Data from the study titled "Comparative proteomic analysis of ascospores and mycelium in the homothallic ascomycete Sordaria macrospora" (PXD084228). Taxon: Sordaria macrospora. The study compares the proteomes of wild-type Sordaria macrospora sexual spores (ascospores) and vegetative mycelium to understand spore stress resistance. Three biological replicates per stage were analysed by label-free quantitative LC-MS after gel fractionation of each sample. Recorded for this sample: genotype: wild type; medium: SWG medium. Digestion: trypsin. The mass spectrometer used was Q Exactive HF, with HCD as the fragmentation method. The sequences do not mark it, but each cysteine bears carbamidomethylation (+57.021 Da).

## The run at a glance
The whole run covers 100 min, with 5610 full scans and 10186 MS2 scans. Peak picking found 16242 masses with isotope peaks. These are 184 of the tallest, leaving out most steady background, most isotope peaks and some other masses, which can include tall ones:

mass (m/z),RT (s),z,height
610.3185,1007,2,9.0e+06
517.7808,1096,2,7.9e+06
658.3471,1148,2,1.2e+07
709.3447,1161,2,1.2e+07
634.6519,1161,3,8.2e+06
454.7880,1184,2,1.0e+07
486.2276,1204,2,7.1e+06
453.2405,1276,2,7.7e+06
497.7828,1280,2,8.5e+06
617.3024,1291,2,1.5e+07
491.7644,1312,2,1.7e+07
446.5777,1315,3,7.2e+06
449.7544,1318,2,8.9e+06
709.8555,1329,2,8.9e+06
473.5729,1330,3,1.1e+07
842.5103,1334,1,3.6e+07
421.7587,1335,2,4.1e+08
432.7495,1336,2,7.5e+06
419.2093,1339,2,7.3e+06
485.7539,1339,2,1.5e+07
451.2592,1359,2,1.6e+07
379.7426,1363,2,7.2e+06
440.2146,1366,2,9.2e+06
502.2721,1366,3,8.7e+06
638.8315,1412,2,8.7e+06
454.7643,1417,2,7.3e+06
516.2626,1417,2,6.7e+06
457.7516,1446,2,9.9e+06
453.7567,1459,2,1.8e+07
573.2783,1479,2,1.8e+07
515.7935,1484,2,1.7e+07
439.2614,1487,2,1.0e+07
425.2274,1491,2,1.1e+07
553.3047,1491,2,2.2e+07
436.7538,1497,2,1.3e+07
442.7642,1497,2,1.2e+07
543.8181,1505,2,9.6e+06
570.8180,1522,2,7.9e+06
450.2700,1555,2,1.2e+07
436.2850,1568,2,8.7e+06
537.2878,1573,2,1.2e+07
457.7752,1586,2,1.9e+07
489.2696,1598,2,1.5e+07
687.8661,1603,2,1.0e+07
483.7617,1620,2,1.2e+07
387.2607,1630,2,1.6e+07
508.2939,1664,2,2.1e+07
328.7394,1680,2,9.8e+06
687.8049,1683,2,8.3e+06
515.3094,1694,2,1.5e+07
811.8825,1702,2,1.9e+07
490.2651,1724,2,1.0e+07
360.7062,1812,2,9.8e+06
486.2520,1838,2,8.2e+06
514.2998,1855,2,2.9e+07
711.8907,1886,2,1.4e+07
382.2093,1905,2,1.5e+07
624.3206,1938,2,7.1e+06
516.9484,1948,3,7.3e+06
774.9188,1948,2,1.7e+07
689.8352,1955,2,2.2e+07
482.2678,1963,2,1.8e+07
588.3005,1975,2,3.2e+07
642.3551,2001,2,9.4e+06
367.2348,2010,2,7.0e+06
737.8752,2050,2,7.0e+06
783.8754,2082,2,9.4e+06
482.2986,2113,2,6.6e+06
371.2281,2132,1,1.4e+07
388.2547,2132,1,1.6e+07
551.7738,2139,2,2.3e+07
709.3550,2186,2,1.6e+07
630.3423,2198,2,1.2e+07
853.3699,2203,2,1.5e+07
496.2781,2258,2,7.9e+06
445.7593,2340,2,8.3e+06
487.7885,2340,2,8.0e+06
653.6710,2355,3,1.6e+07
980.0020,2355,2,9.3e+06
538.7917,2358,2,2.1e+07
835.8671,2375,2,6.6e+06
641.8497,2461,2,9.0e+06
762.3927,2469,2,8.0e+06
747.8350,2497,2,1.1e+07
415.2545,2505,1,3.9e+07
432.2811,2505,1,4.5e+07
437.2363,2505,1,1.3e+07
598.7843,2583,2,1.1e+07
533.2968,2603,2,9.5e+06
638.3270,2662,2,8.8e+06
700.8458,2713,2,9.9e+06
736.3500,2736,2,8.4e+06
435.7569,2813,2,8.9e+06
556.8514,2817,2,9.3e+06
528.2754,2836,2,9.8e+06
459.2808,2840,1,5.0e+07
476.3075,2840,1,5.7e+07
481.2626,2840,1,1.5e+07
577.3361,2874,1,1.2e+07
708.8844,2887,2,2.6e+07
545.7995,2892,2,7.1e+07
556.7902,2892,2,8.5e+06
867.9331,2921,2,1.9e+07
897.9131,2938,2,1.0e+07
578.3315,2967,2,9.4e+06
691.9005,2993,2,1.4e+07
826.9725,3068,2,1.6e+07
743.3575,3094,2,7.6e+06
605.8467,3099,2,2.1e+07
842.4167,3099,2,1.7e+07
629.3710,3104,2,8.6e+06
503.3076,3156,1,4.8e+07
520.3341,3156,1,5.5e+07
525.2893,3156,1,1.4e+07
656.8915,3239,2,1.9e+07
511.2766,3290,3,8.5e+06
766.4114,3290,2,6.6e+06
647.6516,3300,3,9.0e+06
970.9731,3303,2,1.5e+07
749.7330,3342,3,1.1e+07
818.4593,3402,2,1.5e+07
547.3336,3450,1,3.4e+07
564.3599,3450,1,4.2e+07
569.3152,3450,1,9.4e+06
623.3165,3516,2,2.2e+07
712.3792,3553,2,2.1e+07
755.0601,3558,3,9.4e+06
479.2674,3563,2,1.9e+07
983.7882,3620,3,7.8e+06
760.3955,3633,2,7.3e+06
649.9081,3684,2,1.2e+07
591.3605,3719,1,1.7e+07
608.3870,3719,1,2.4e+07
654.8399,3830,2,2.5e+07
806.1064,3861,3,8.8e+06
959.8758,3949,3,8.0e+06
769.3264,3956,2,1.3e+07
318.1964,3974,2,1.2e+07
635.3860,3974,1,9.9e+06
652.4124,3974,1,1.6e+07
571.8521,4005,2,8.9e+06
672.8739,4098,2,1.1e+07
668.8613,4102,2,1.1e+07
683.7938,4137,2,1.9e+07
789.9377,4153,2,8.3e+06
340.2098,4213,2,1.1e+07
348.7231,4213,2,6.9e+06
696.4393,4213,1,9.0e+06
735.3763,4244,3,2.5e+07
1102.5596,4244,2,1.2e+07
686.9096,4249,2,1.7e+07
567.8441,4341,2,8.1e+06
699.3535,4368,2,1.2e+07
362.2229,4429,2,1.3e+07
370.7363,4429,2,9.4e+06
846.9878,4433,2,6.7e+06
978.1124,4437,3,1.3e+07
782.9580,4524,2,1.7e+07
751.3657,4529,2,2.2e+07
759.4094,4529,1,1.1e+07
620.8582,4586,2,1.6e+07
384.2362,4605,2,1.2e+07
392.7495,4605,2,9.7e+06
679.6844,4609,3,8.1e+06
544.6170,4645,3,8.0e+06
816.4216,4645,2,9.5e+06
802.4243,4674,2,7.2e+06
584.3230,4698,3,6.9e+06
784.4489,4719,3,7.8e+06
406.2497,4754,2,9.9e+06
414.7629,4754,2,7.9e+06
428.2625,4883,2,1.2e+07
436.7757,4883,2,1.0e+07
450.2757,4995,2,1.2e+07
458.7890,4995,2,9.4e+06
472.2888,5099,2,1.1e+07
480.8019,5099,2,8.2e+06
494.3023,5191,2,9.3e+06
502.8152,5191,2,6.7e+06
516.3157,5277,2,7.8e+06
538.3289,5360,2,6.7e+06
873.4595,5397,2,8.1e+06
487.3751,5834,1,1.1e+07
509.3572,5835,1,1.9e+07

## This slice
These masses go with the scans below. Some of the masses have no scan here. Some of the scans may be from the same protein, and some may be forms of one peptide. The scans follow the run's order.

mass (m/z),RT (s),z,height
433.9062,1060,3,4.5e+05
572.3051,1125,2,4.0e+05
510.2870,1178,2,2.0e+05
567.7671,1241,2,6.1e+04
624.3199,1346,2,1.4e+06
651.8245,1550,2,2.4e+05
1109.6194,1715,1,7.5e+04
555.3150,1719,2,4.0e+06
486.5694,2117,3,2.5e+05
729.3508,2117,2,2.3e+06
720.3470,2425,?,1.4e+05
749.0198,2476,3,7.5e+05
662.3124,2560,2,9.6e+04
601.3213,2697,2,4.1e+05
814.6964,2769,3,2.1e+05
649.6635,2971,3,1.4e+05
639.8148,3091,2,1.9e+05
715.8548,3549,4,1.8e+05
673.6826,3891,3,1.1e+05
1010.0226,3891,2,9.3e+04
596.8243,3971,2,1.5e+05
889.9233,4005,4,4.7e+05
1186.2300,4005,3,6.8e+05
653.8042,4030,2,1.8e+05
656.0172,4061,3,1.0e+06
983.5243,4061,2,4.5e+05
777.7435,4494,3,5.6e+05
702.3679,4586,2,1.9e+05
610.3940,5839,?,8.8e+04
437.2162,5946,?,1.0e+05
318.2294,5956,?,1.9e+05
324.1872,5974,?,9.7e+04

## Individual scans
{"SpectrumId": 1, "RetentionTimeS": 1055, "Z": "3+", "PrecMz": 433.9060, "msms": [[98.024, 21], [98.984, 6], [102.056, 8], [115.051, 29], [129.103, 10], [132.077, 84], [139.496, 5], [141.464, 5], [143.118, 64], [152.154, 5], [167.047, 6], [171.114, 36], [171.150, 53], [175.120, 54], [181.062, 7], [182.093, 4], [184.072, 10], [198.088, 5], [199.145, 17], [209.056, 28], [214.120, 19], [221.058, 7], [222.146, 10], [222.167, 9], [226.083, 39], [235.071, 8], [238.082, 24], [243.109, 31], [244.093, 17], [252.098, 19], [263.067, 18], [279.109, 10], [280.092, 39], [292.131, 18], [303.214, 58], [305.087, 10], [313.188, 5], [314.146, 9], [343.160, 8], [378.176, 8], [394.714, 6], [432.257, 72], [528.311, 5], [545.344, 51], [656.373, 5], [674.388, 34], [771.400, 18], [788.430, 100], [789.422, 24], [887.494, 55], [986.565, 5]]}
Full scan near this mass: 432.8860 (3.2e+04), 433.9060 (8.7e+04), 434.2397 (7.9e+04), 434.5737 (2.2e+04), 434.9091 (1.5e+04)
Peak annotations: 175.120 = y1; 303.214 = y2; 432.257 = y3; 545.344 = y4; 674.388 = y5; 788.430 = y6; 394.714 = y6++; 887.494 = y7; 986.565 = y8; 243.109 = b2; 314.146 = b3; 528.311 = y4-NH3; 656.373 = y5-H2O; 771.400 = y6-NH3; 226.083 = b2-NH3; 143.118 = int(AV-CO); 171.114 = int(AV); 171.150 = int(VV-CO); 199.145 = int(VV); 214.120 = int(VN); 244.093 = int(NE); 313.188 = int(VVN); 343.160 = int(VNE); 102.056 = Imm-E
Putative IDs:
* NQAVVNEIEKR, confident

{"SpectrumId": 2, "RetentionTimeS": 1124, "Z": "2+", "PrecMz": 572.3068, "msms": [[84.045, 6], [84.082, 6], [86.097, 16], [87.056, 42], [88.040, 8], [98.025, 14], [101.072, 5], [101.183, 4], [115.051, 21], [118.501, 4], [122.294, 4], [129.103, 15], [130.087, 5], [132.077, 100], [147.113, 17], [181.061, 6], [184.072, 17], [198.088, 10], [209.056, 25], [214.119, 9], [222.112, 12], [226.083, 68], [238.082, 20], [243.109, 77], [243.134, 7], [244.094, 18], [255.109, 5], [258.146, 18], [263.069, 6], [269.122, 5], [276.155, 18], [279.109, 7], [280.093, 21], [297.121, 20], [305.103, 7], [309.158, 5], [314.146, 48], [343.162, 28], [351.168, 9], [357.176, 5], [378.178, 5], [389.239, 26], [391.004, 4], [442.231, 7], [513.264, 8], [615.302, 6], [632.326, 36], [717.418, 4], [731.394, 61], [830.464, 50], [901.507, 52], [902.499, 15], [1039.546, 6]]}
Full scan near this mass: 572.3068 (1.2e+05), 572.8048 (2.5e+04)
Compared with scan 1, the neutral mass is about 156.10 Da lighter. The peaks in common include scan 1's b2 and b3. Moved by the same mass: that scan's y2 to 147.113 (y1 here), y3 to 276.155 (y2 here), y4 to 389.239 (y3 here), y6 to 632.326 (y5 here), y7 to 731.394 (y6 here).
Peak annotations: 147.113 = y1; 276.155 = y2; 389.239 = y3; 632.326 = y5; 731.394 = y6; 830.464 = y7; 901.507 = y8; 243.109 = b2; 314.146 = b3; 129.103 = y1-H2O; 130.087 = y1-NH3; 258.146 = y2-H2O; 615.302 = y5-NH3; 226.083 = b2-NH3; 297.121 = b3-NH3; 87.056 = a1; 214.119 = int(VN); 243.134 = int(EI); 244.094 = int(NE); 343.162 = int(VNE); 357.176 = int(NEI); 442.231 = int(VVNE); 84.045 = Imm-E-H2O; 84.082 = Imm-K-NH3; 86.097 = Imm-L/I; 101.072 = Imm-Q
Putative IDs:
* NQAVVNEIEK, confident

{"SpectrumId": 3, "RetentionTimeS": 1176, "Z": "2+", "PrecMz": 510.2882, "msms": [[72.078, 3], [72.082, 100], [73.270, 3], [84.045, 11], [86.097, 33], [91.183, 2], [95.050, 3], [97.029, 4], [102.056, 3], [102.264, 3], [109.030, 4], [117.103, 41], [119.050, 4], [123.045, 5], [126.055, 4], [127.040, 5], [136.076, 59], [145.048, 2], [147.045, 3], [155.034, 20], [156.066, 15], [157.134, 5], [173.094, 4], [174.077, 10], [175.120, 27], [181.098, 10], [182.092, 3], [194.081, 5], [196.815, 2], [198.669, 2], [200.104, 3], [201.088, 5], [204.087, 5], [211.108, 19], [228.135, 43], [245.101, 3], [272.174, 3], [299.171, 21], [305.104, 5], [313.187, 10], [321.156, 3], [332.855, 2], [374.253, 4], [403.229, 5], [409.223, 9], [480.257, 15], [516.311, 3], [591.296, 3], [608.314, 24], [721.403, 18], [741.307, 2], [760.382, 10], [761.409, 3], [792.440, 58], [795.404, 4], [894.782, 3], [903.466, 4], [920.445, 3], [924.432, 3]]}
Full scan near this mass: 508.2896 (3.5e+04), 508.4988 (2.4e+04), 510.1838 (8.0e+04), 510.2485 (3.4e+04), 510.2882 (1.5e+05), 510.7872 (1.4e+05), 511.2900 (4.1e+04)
Peak annotations: 175.120 = y1; 409.223 = y3; 480.257 = y4; 608.314 = y5; 721.403 = y6; 792.440 = y7; 228.135 = b2; 299.171 = b3; 321.156 = y2-NH3; 591.296 = y5-NH3; 903.466 = y8-NH3; 211.108 = b2-NH3; 200.104 = int(QA); 313.187 = int(QAL); 72.082 = Imm-V; 84.045 = Imm-Q-NH3; 86.097 = Imm-L/I; 136.076 = Imm-Y
Putative IDs:
* VQALQAAYR, confident

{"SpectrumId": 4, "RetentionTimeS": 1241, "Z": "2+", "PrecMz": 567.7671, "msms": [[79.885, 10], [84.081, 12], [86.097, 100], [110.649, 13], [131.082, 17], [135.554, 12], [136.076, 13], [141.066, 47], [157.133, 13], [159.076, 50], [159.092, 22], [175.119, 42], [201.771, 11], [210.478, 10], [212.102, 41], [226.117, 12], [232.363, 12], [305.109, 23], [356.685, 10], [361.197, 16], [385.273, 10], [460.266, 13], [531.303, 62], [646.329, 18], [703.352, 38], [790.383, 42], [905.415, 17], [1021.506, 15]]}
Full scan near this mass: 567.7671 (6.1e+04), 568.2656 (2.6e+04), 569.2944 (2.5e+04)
Peak annotations: 175.119 = y1; 361.197 = y2; 460.266 = y3; 531.303 = y4; 646.329 = y5; 703.352 = y6; 790.383 = y7; 905.415 = y8; 159.076 = b2; 141.066 = b2-H2O; 212.102 = b3-H2O; 131.082 = a2; 159.092 = Imm-W
Putative IDs:
* GTADSGN[Deamidated]AVWR, confident

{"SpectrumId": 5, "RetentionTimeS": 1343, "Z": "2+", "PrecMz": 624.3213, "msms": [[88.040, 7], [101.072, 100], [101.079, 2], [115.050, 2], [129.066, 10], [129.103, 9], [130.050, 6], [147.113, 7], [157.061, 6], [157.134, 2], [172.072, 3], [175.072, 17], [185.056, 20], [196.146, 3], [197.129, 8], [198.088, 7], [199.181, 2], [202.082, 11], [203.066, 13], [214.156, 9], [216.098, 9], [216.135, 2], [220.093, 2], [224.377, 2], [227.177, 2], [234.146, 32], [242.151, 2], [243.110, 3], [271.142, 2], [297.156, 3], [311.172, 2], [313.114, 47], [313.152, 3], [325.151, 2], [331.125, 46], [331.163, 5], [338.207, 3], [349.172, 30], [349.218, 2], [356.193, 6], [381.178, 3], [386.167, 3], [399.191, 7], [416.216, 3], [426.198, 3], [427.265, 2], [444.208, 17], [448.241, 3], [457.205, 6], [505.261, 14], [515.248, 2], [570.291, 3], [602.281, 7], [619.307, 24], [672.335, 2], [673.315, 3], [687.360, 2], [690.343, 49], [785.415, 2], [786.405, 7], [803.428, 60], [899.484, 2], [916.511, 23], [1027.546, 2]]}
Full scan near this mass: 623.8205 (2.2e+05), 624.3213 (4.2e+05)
Peak annotations: 147.113 = y1; 234.146 = y2; 349.172 = y3; 448.241 = y4; 505.261 = y5; 619.307 = y6; 690.343 = y7; 803.428 = y8; 916.511 = y9; 203.066 = b2; 331.125 = b3; 444.208 = b4; 129.103 = y1-H2O; 216.135 = y2-H2O; 331.163 = y3-H2O; 602.281 = y6-NH3; 672.335 = y7-H2O; 673.315 = y7-NH3; 785.415 = y8-H2O; 786.405 = y8-NH3; 899.484 = y9-NH3; 1027.546 = y10-NH3; 185.056 = b2-H2O; 313.114 = b3-H2O; 426.198 = b4-H2O; 88.040 = a1; 175.072 = a2; 416.216 = a4; 172.072 = int(NG); 198.088 = int(SQ-H2O); 199.181 = int(IL-CO); 214.156 = int(QI-CO); 216.098 = int(SQ); 227.177 = int(IL); 242.151 = int(QI); 243.110 = int(ANG); 271.142 = int(NGV); 356.193 = int(LANG); 386.167 = int(NGVD); 101.072 = Imm-Q
Putative IDs:
* DSQILANGVDSK as its M+1 isotope, fairly confident
* NTDLIRWSDK, doubtful

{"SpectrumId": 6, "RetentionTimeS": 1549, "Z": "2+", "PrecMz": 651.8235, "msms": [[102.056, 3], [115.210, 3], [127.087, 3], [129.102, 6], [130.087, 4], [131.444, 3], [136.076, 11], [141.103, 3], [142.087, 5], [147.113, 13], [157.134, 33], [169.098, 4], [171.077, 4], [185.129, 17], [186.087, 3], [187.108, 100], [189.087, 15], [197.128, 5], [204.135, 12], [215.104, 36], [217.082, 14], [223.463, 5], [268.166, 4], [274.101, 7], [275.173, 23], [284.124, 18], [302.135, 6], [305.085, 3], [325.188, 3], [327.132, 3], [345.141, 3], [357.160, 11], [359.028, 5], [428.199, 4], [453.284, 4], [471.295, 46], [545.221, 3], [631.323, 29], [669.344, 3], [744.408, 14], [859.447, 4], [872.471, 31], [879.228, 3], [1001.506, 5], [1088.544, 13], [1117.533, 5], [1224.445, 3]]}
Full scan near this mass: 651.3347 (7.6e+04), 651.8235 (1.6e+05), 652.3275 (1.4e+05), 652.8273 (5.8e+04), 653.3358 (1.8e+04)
Peak annotations: 147.113 = y1; 204.135 = y2; 275.173 = y3; 471.295 = y5; 631.323 = y6; 744.408 = y7; 872.471 = y9; 1001.506 = y10; 1088.544 = y11; 215.104 = b2; 302.135 = b3; 129.102 = y1-H2O; 130.087 = y1-NH3; 284.124 = b3-H2O; 187.108 = a2; 157.134 = int(AI-CO); 185.129 = int(AI); 189.087 = int(SE-CO); 197.128 = int(PV); 217.082 = int(SE); 268.166 = int(PVA); 325.188 = int(PVAG); 345.141 = int(SEGA); 357.160 = int(CPV); 428.199 = int(CPVA); 102.056 = Imm-E
Putative IDs:
* DVSEGAICPVAGK, confident

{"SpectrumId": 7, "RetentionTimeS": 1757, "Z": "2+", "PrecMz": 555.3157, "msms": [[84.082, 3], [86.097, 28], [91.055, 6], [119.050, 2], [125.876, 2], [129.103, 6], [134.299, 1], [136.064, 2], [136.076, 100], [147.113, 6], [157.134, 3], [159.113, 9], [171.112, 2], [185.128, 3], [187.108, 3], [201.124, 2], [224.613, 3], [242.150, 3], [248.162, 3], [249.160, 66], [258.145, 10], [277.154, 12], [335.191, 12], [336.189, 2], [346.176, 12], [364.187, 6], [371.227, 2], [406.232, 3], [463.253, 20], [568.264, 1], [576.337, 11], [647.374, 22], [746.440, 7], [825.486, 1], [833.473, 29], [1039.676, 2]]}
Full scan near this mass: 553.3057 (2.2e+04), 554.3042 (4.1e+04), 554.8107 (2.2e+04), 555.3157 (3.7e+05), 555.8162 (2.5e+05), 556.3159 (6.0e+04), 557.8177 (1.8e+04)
Peak annotations: 147.113 = y1; 248.162 = y2; 335.191 = y3; 406.232 = y4; 576.337 = y6; 746.440 = y8; 833.473 = y9; 277.154 = b2; 364.187 = b3; 463.253 = b4; 647.374 = b6; 129.103 = y1-H2O; 346.176 = b3-H2O; 249.160 = a2; 336.189 = a3; 157.134 = int(AI-CO); 159.113 = int(SV-CO); 171.112 = int(VA); 185.128 = int(AI); 187.108 = int(SV); 201.124 = int(LS); 242.150 = int(AIG); 258.145 = int(SVA); 371.227 = int(LSVA); 84.082 = Imm-K-NH3; 86.097 = Imm-L/I; 136.076 = Imm-Y
Putative IDs:
* YLSVAIGASTK, confident

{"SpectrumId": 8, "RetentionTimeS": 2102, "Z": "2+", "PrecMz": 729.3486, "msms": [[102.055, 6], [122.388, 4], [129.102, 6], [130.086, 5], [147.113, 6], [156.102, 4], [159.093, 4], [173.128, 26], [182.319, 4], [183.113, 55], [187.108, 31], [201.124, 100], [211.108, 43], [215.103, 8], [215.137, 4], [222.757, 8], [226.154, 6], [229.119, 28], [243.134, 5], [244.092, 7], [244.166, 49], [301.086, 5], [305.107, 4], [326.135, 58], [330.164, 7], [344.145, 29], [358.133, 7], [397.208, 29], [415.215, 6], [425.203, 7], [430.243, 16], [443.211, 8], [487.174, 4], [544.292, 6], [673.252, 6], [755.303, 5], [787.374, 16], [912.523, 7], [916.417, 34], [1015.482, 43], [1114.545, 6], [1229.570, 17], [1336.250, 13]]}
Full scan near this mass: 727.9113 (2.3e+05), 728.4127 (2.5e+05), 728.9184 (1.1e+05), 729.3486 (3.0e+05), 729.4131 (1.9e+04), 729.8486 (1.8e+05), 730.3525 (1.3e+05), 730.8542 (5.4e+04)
Peak annotations: 147.113 = y1; 244.166 = y2; 430.243 = y3; 544.292 = y4; 787.374 = y6; 916.417 = y7; 1015.482 = y8; 1114.545 = y9; 1229.570 = y10; 229.119 = b2; 344.145 = b3; 443.211 = b4; 129.102 = y1-H2O; 130.086 = y1-NH3; 226.154 = y2-H2O; 211.108 = b2-H2O; 326.135 = b3-H2O; 425.203 = b4-H2O; 102.055 = a1; 201.124 = a2; 187.108 = int(VD-CO); 215.103 = int(VD); 244.092 = int(EN); 358.133 = int(NEN); 159.093 = Imm-W
Putative IDs:
* EVDVVENENWPK, confident

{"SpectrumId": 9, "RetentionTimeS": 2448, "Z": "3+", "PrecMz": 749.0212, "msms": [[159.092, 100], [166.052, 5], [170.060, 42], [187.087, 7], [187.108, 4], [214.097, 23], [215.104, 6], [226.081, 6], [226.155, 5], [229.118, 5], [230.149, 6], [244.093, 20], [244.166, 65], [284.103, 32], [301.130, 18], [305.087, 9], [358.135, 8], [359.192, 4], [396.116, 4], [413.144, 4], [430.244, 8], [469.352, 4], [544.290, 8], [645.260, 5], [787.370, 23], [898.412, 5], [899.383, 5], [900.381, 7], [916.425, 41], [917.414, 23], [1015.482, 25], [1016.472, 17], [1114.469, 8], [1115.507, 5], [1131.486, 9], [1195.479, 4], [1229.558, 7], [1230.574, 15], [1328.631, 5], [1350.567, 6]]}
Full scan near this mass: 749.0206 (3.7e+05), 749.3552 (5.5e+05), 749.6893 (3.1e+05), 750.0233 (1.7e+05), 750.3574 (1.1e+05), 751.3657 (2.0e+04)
Against scan 8, the neutral mass is about 787.36 Da heavier. Shared peaks include scan 8's y2, y3, y4, y6, y7, y8 and y10. Shifted by that mass: scan 8's b2 to 1016.472 (b8 here), b3 to 1131.486 (b9 here), b4 to 1230.574 (b10 here).
Peak annotations: 244.166 = y2; 430.244 = y3; 544.290 = y4; 787.370 = y6; 916.425 = y7; 1015.482 = y8; 1229.558 = y10; 1328.631 = y11; 301.130 = b2; 917.414 = b7; 1016.472 = b8; 1131.486 = b9; 1230.574 = b10; 226.155 = y2-H2O; 898.412 = y7-H2O; 284.103 = b2-NH3; 413.144 = b3-NH3; 899.383 = b7-H2O; 900.381 = b7-NH3; 1114.469 = b9-NH3; 187.108 = int(VD-CO); 215.104 = int(VD); 226.081 = int(NE-H2O); 229.118 = int(EV); 230.149 = int(TK); 244.093 = int(NE); 358.135 = int(NEN); 359.192 = int(ETK); 159.092 = Imm-W
Putative IDs:
* WNEETKEVDVVENENWPK, confident

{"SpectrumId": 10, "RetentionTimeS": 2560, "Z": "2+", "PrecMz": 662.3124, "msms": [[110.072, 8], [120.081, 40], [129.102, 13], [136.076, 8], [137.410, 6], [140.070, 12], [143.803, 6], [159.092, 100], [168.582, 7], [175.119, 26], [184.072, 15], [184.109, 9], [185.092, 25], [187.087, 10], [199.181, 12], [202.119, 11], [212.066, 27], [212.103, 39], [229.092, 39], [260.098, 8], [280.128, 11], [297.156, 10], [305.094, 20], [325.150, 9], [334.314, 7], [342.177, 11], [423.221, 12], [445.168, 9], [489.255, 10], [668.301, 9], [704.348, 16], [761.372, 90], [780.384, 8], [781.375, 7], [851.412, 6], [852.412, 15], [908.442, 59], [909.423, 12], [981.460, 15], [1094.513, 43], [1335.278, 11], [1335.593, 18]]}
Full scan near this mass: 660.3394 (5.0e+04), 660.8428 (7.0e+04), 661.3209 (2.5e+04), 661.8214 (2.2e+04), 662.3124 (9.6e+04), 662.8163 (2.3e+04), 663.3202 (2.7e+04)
Peak annotations: 175.119 = y1; 489.255 = y3; 704.348 = y6; 761.372 = y7; 908.442 = y8; 1094.513 = y9; 212.103 = b2-H2O; 202.119 = a2; 120.081 = Imm-F; 159.092 = Imm-W
Putative IDs:
* QTWFGGSAWQR, fairly confident

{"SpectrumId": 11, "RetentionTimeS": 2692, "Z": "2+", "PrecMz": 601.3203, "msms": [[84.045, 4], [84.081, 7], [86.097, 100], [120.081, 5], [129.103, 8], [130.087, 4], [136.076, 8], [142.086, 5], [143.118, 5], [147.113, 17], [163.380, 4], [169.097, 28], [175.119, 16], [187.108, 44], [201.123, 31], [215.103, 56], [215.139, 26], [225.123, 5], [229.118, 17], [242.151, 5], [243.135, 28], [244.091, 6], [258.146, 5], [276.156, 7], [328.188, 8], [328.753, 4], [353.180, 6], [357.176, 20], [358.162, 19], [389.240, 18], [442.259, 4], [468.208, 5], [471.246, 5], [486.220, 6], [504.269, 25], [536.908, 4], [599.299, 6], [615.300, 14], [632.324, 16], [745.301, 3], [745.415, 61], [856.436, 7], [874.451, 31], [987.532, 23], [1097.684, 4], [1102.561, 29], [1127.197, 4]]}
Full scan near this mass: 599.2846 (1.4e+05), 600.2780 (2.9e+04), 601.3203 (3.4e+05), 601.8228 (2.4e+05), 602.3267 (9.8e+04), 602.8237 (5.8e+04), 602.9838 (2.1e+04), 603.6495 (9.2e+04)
Peak annotations: 147.113 = y1; 276.156 = y2; 389.240 = y3; 504.269 = y4; 632.324 = y5; 745.415 = y6; 874.451 = y7; 987.532 = y8; 1102.561 = y9; 215.103 = b2; 328.188 = b3; 129.103 = y1-H2O; 130.087 = y1-NH3; 258.146 = y2-H2O; 615.300 = y5-NH3; 856.436 = y7-H2O; 187.108 = a2; 201.123 = int(DL-CO); 215.139 = int(LE-CO); 225.123 = int(LE-H2O); 229.118 = int(DL); 242.151 = int(LQ); 243.135 = int(LE); 244.091 = int(QD); 357.176 = int(LQD); 358.162 = int(DLE); 471.246 = int(DLEL); 486.220 = int(ELQD); 84.045 = Imm-E-H2O; 84.081 = Imm-K-NH3; 86.097 = Imm-L/I
Putative IDs:
* VDLELQDLEK, confident

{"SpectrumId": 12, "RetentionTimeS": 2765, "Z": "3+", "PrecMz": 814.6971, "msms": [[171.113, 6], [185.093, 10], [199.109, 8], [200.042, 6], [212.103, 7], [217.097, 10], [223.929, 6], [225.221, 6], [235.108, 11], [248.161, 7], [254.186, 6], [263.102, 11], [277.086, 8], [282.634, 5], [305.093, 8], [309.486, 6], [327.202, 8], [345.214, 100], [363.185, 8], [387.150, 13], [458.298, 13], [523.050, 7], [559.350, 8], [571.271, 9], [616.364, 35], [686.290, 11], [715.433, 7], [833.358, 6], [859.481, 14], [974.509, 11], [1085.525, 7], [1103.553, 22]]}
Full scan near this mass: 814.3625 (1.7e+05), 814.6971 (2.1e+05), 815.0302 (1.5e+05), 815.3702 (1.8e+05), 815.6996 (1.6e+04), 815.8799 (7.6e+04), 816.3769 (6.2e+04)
Peak annotations: 248.161 = y2; 345.214 = y3; 458.298 = y4; 559.350 = y5; 616.364 = y6; 715.433 = y7; 859.481 = y9; 974.509 = y10; 1103.553 = y11; 263.102 = b2; 833.358 = b8; 327.202 = y3-H2O; 235.108 = a2; 171.113 = int(PT-CO); 185.093 = int(PS); 199.109 = int(PT); 277.086 = int(EM[Oxidation]); 387.150 = int(DPSS); 571.271 = int(PSSDAL)
Putative IDs:
* FDPSSDALDNEM[Oxidation]EDGSVGTLPTK as its M+1 isotope, fairly confident

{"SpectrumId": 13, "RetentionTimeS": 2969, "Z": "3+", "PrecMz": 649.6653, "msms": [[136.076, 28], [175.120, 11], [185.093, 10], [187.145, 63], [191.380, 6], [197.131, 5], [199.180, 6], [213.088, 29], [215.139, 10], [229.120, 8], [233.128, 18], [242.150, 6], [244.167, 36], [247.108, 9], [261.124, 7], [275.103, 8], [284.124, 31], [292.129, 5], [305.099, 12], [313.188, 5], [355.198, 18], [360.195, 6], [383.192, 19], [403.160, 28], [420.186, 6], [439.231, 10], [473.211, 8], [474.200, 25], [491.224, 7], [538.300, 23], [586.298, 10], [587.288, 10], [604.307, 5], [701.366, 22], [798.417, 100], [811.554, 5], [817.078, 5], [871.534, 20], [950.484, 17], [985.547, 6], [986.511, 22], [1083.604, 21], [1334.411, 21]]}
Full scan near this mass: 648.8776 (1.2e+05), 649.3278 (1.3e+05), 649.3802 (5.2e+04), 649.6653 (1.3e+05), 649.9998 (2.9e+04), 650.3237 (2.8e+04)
Peak annotations: 175.120 = y1; 439.231 = y3; 538.300 = y4; 701.366 = y5; 798.417 = y6; 986.511 = y8; 292.129 = b2; 420.186 = b3; 491.224 = b4; 604.307 = b5; 275.103 = b2-NH3; 403.160 = b3-NH3; 473.211 = b4-H2O; 474.200 = b4-NH3; 586.298 = b5-H2O; 587.288 = b5-NH3; 229.120 = int(LD); 233.128 = int(PY-CO); 261.124 = int(PY); 313.188 = int(QAL); 360.195 = int(PYV); 136.076 = Imm-Y
Putative IDs:
* QYQALLDQSTPYVTYR as its M+1 isotope, confident

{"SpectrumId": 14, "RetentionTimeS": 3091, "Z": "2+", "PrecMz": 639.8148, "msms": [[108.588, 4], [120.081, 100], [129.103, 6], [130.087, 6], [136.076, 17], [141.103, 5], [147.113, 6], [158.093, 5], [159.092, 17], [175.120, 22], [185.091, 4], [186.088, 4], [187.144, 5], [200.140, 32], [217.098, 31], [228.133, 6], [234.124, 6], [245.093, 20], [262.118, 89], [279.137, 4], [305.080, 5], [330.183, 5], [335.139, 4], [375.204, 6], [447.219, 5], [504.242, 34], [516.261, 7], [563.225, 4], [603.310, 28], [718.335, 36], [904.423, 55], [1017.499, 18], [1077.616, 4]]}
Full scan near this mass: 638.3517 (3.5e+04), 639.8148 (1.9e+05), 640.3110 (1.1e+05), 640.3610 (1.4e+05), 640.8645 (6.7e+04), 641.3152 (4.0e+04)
Peak annotations: 147.113 = y1; 447.219 = y4; 504.242 = y5; 603.310 = y6; 718.335 = y7; 904.423 = y8; 262.118 = b2; 375.204 = b3; 129.103 = y1-H2O; 130.087 = y1-NH3; 245.093 = b2-NH3; 234.124 = a2; 158.093 = int(GQ-CO); 186.088 = int(GQ); 200.140 = int(NI-CO); 228.133 = int(NI); 120.081 = Imm-F; 159.092 = Imm-W
Putative IDs:
* FNIWDVGGQDK, fairly confident

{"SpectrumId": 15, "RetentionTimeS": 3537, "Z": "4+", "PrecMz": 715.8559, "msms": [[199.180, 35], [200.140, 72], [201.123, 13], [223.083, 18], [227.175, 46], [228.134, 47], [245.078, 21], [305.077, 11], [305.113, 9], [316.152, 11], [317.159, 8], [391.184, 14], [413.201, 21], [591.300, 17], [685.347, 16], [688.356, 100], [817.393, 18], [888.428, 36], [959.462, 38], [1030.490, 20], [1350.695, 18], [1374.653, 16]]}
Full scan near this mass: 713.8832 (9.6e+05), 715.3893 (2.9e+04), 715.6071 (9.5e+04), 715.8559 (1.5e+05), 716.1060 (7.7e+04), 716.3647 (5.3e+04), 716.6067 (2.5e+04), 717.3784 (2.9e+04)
Peak annotations: 391.184 = y3; 591.300 = y5; 688.356 = y6; 817.393 = y7; 888.428 = y8; 959.462 = y9; 1030.490 = y10; 228.134 = b2; 685.347 = b12-H2O++; 200.140 = a2; 201.123 = int(TV); 245.078 = int(DE); 316.152 = int(TVD); 413.201 = int(PSID)
Putative IDs:
* NIETARPFDELTVDEVAAAEPSIDEK as its M+1 isotope, fairly confident

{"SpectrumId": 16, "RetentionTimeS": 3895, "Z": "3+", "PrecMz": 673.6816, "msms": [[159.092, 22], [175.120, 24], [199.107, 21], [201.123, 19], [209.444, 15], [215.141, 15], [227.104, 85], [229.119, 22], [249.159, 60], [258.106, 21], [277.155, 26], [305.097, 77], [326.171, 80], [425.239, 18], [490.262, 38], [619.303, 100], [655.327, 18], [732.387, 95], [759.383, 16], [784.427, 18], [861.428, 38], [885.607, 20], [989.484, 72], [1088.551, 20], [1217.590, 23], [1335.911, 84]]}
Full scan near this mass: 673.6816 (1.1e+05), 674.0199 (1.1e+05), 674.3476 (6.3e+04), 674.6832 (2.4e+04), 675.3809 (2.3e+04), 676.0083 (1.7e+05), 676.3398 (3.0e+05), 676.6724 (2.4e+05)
Peak annotations: 175.120 = y1; 490.262 = y4; 619.303 = y5; 732.387 = y6; 861.428 = y7; 989.484 = y8; 1088.551 = y9; 1217.590 = y10; 277.155 = b2; 784.427 = b7-H2O; 249.159 = a2; 199.107 = int(TP); 201.123 = int(EV-CO); 227.104 = int(PE); 229.119 = int(EV); 258.106 = int(QE); 326.171 = int(PEV); 425.239 = int(PEVV)
Putative IDs:
* IYTPEVVEVQELEESVR, confident

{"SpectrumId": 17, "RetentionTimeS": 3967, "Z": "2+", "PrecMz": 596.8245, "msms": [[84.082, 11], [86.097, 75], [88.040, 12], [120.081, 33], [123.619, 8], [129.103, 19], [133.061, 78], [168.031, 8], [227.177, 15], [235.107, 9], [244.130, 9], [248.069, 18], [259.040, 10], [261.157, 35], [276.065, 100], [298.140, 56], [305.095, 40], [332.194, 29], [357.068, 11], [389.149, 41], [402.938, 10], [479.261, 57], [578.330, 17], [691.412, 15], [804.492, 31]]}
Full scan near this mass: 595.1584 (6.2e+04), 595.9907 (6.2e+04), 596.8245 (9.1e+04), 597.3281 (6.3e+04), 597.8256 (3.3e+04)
Peak annotations: 261.157 = y2; 332.194 = y3; 479.261 = y4; 578.330 = y5; 691.412 = y6; 804.492 = y7; 276.065 = b2; 389.149 = b3; 129.103 = y1-H2O; 244.130 = y2-NH3; 88.040 = a1; 248.069 = a2; 227.177 = int(LL); 84.082 = Imm-K-NH3; 86.097 = Imm-L/I; 120.081 = Imm-F
Putative IDs:
* DCLLLVFANK, confident

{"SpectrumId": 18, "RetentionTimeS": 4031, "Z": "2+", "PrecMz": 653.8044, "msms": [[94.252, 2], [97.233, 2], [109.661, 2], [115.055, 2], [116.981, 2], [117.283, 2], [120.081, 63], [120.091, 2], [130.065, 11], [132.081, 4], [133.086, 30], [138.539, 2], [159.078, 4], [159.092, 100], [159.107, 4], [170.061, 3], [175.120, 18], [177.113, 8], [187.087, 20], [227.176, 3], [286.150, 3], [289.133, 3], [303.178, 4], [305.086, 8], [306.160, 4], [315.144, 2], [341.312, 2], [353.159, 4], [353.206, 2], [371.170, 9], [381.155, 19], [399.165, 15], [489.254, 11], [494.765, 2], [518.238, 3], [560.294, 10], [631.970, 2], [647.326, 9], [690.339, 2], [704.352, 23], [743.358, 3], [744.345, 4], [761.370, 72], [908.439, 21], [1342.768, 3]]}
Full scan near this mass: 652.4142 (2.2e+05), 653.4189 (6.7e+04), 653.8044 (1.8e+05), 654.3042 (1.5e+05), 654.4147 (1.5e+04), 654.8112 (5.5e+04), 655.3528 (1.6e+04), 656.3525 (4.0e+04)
Against scan 10, this peptide measures about 17.02 Da lighter. Recurring here: scan 10's y1, y3, y6, y7 and y8.
Peak annotations: 175.120 = y1; 303.178 = y2; 489.254 = y3; 560.294 = y4; 647.326 = y5; 704.352 = y6; 761.370 = y7; 908.439 = y8; 399.165 = b3; 286.150 = y2-NH3; 743.358 = y7-H2O; 744.345 = y7-NH3; 381.155 = b3-H2O; 371.170 = a3; 159.078 = int(SA); 315.144 = int(WQ); 120.081 = Imm-F; 159.092 = Imm-W
Putative IDs:
* [Gln->pyro-Glu]-QTWFGGSAWQR, confident

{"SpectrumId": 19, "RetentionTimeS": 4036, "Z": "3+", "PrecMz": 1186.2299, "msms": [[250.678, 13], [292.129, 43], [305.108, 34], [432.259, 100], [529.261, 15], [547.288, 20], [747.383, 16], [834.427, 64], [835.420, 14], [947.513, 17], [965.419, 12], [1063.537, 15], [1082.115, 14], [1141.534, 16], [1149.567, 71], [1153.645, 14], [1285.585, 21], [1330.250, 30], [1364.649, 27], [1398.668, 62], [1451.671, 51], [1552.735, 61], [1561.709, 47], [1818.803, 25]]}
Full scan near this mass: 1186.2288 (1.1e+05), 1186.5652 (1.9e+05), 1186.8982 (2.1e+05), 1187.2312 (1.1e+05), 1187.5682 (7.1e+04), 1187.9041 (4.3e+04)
Peak annotations: 432.259 = y4; 547.288 = y5; 834.427 = y8; 947.513 = y9; 1149.567 = y11; 1364.649 = y13; 1451.671 = y14; 1552.735 = y15; 1141.534 = b9; 1285.585 = b11; 1398.668 = b12; 292.129 = int(YQ)
Putative IDs:
* VIAWQHYNESGIYQEWTSSQSDISSIDGLSR, fairly confident

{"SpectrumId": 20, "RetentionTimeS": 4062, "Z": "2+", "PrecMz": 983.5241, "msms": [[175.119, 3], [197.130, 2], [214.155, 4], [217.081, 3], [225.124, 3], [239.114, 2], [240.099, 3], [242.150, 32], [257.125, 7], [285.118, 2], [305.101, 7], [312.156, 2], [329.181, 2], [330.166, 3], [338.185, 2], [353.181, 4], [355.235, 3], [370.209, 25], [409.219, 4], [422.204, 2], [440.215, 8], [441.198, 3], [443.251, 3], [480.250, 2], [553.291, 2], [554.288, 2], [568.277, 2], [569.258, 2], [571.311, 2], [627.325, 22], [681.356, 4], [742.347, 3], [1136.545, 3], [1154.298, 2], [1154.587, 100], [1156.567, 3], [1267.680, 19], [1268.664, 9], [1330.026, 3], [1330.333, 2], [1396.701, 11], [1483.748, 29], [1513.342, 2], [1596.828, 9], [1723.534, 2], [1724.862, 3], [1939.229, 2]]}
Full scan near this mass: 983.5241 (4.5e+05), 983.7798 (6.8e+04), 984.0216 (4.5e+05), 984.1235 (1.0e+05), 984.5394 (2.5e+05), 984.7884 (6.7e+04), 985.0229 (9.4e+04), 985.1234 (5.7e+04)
Peak annotations: 175.119 = y1; 338.185 = y2; 409.219 = y3; 480.250 = y4; 627.325 = y5; 742.347 = y6; 1154.587 = y10; 1267.680 = y11; 1396.701 = y12; 1483.748 = y13; 1596.828 = y14; 242.150 = b2; 370.209 = b3; 225.124 = b2-NH3; 353.181 = b3-NH3; 553.291 = b5-NH3; 681.356 = b6-H2O; 214.155 = a2; 217.081 = int(SE); 257.125 = int(QQ); 312.156 = int(LSE-H2O); 329.181 = int(QLS); 330.166 = int(LSE); 443.251 = int(LSEL)
Putative IDs:
* LQQLSELPTTIDFAAYR, confident

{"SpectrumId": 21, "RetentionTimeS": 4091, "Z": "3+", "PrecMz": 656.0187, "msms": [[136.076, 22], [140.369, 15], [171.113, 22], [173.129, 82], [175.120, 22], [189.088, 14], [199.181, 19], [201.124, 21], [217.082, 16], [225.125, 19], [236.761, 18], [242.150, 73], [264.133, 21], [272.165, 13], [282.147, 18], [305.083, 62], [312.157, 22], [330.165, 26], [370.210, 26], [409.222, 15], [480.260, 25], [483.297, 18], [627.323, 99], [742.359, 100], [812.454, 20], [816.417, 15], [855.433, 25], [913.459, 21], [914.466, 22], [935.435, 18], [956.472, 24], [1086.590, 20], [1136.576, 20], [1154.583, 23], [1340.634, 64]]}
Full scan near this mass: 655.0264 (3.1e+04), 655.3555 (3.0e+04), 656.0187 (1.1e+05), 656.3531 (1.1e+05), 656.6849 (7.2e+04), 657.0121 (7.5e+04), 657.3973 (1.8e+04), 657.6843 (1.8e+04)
The same neutral mass as scan 20, at another charge and at about the same time. Recurring here: that scan's b2, b3, y1, y3, y4, y5, y6 and y10.
Peak annotations: 175.120 = y1; 409.222 = y3; 480.260 = y4; 627.323 = y5; 742.359 = y6; 855.433 = y7; 956.472 = y8; 1154.583 = y10; 242.150 = b2; 370.210 = b3; 483.297 = b4; 812.454 = b7; 1136.576 = y10-H2O; 225.125 = b2-NH3; 173.129 = int(LS-CO); 189.088 = int(SE-CO); 201.124 = int(LS); 217.082 = int(SE); 312.157 = int(LSE-H2O); 330.165 = int(LSE); 136.076 = Imm-Y
Putative IDs:
* LQQLSELPTTIDFAAYR, confident

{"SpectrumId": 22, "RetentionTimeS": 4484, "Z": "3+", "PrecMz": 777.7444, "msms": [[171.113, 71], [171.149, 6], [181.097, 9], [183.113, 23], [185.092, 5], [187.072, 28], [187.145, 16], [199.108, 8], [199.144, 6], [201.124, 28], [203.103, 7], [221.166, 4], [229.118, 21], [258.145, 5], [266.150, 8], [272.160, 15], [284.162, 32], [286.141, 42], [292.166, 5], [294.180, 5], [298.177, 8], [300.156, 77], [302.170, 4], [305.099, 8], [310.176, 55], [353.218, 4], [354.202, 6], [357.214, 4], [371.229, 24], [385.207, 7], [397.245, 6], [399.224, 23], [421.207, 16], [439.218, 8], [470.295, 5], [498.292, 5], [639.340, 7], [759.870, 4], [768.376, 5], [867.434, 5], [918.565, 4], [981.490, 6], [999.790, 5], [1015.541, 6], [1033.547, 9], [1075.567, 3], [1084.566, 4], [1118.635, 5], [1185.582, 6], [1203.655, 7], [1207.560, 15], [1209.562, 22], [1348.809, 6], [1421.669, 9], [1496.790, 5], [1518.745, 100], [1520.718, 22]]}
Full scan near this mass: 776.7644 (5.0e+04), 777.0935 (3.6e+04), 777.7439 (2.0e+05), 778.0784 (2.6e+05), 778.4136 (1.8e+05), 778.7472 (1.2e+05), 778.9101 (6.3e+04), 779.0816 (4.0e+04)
Peak annotations: no assignments
Putative IDs: unassigned

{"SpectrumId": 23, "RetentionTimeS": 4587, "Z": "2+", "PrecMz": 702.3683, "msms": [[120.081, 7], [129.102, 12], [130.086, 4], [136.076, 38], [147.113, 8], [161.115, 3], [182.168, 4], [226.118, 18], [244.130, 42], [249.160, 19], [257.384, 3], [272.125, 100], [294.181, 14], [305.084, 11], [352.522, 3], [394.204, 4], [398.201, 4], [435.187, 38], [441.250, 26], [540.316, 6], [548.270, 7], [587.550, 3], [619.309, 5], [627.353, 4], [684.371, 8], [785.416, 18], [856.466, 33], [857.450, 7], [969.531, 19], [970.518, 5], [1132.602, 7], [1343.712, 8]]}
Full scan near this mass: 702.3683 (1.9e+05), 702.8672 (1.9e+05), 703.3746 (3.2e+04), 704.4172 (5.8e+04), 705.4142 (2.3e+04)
Peak annotations: 147.113 = y1; 294.181 = y2; 441.250 = y3; 540.316 = y4; 627.353 = y5; 684.371 = y6; 785.416 = y7; 969.531 = y9; 1132.602 = y10; 272.125 = b3; 435.187 = b4; 548.270 = b5; 619.309 = b6; 129.102 = y1-H2O; 130.086 = y1-NH3; 244.130 = a3; 120.081 = Imm-F; 136.076 = Imm-Y
Putative IDs:
* [Formyl]-SGVYIATGSVFFK, fairly confident

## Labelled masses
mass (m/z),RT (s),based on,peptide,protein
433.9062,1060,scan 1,NQAVVNEIEKR,"ATP synthase subunit d, mitochondrial (A0A8S8ZZT6)"
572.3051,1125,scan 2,NQAVVNEIEK,"ATP synthase subunit d, mitochondrial (A0A8S8ZZT6)"
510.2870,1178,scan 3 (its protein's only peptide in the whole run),VQALQAAYR,NADH dehydrogenase [ubiquinone] iron-sulfur protein 5 (A0A8S8ZS46) (rests on one peptide)
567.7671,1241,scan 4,GTADSGN[Deamidated]AVWR,CENP-V/GFA domain-containing protein (A0A8S8ZSD7)
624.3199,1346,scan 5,DSQILANGVDSK as its M+1 isotope,40S ribosomal protein S18 (A0A8S8ZZK7)
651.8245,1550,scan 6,DVSEGAICPVAGK,Uncharacterized protein (A0A8S8ZZ68)
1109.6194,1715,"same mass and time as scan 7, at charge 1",YLSVAIGASTK,app
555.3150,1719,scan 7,YLSVAIGASTK,app
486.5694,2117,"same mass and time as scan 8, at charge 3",EVDVVENENWPK,app
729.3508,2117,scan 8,EVDVVENENWPK,app
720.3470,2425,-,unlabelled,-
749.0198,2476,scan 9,WNEETKEVDVVENENWPK,app
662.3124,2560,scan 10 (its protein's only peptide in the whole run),QTWFGGSAWQR,Succinate dehydrogenase cytochrome b560 subunit (A0A8S8ZQX7) (rests on one peptide)
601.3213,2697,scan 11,VDLELQDLEK,"ATP synthase subunit d, mitochondrial (A0A8S8ZZT6)"
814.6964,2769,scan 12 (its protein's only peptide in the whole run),FDPSSDALDNEM[Oxidation]EDGSVGTLPTK as its M+1 isotope,Protein RER1 (A0A8S8ZSY1) (rests on one peptide)
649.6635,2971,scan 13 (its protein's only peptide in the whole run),QYQALLDQSTPYVTYR as its M+1 isotope,Protein RER1 (A0A8S8ZSY1) (rests on one peptide)
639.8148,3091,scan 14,FNIWDVGGQDK,ADP-ribosylation factor 6 (A0A8S8ZYF3)
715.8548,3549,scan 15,NIETARPFDELTVDEVAAAEPSIDEK as its M+1 isotope,"ATP synthase subunit d, mitochondrial (A0A8S8ZZT6)"
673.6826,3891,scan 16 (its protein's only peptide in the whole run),IYTPEVVEVQELEESVR,Deoxyuridine 5'-triphosphate nucleotidohydrolase (A0A8S8ZXY1) (rests on one peptide)
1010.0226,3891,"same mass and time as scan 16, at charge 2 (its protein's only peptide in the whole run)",IYTPEVVEVQELEESVR,Deoxyuridine 5'-triphosphate nucleotidohydrolase (A0A8S8ZXY1) (rests on one peptide)
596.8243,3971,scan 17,DCLLLVFANK,ADP-ribosylation factor 6 (A0A8S8ZYF3)
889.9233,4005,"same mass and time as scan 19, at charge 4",VIAWQHYNESGIYQEWTSSQSDISSIDGLSR,app
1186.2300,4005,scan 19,VIAWQHYNESGIYQEWTSSQSDISSIDGLSR,app
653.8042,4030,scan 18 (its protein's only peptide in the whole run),[Gln->pyro-Glu]-QTWFGGSAWQR,Succinate dehydrogenase cytochrome b560 subunit (A0A8S8ZQX7) (rests on one peptide)
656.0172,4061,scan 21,LQQLSELPTTIDFAAYR,"ATP synthase subunit d, mitochondrial (A0A8S8ZZT6)"
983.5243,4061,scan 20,LQQLSELPTTIDFAAYR,"ATP synthase subunit d, mitochondrial (A0A8S8ZZT6)"
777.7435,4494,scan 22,unlabelled,-
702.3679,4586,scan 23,[Formyl]-SGVYIATGSVFFK,app
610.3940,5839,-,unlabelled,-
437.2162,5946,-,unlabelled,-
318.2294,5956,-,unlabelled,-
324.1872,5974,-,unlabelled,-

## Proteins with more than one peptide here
- Scans 1, 2, 11, 15, 20 and 21: 5 peptides of ATP synthase subunit d, mitochondrial (SMACR_01321, A0A8S8ZZT6). These scans cover residues 43-59, 64-74, 110-119 and 123-148 of its 173 residues.
- Scans 7, 8, 9, 19 and 23: 5 peptides of APP protein (app, Q50JB7). These scans cover residues 41-82 and 155-185 of its 208 residues.
- Scans 12 and 13: 2 peptides of Protein RER1 (SMACR_02209, A0A8S8ZSY1). These scans cover residues 24-39 and 83-105 of its 190 residues.
- Scans 14 and 17: 2 peptides of ADP-ribosylation factor 6 (SMACR_06922, A0A8S8ZYF3). These scans cover residues 64-74 and 119-128 of its 196 residues.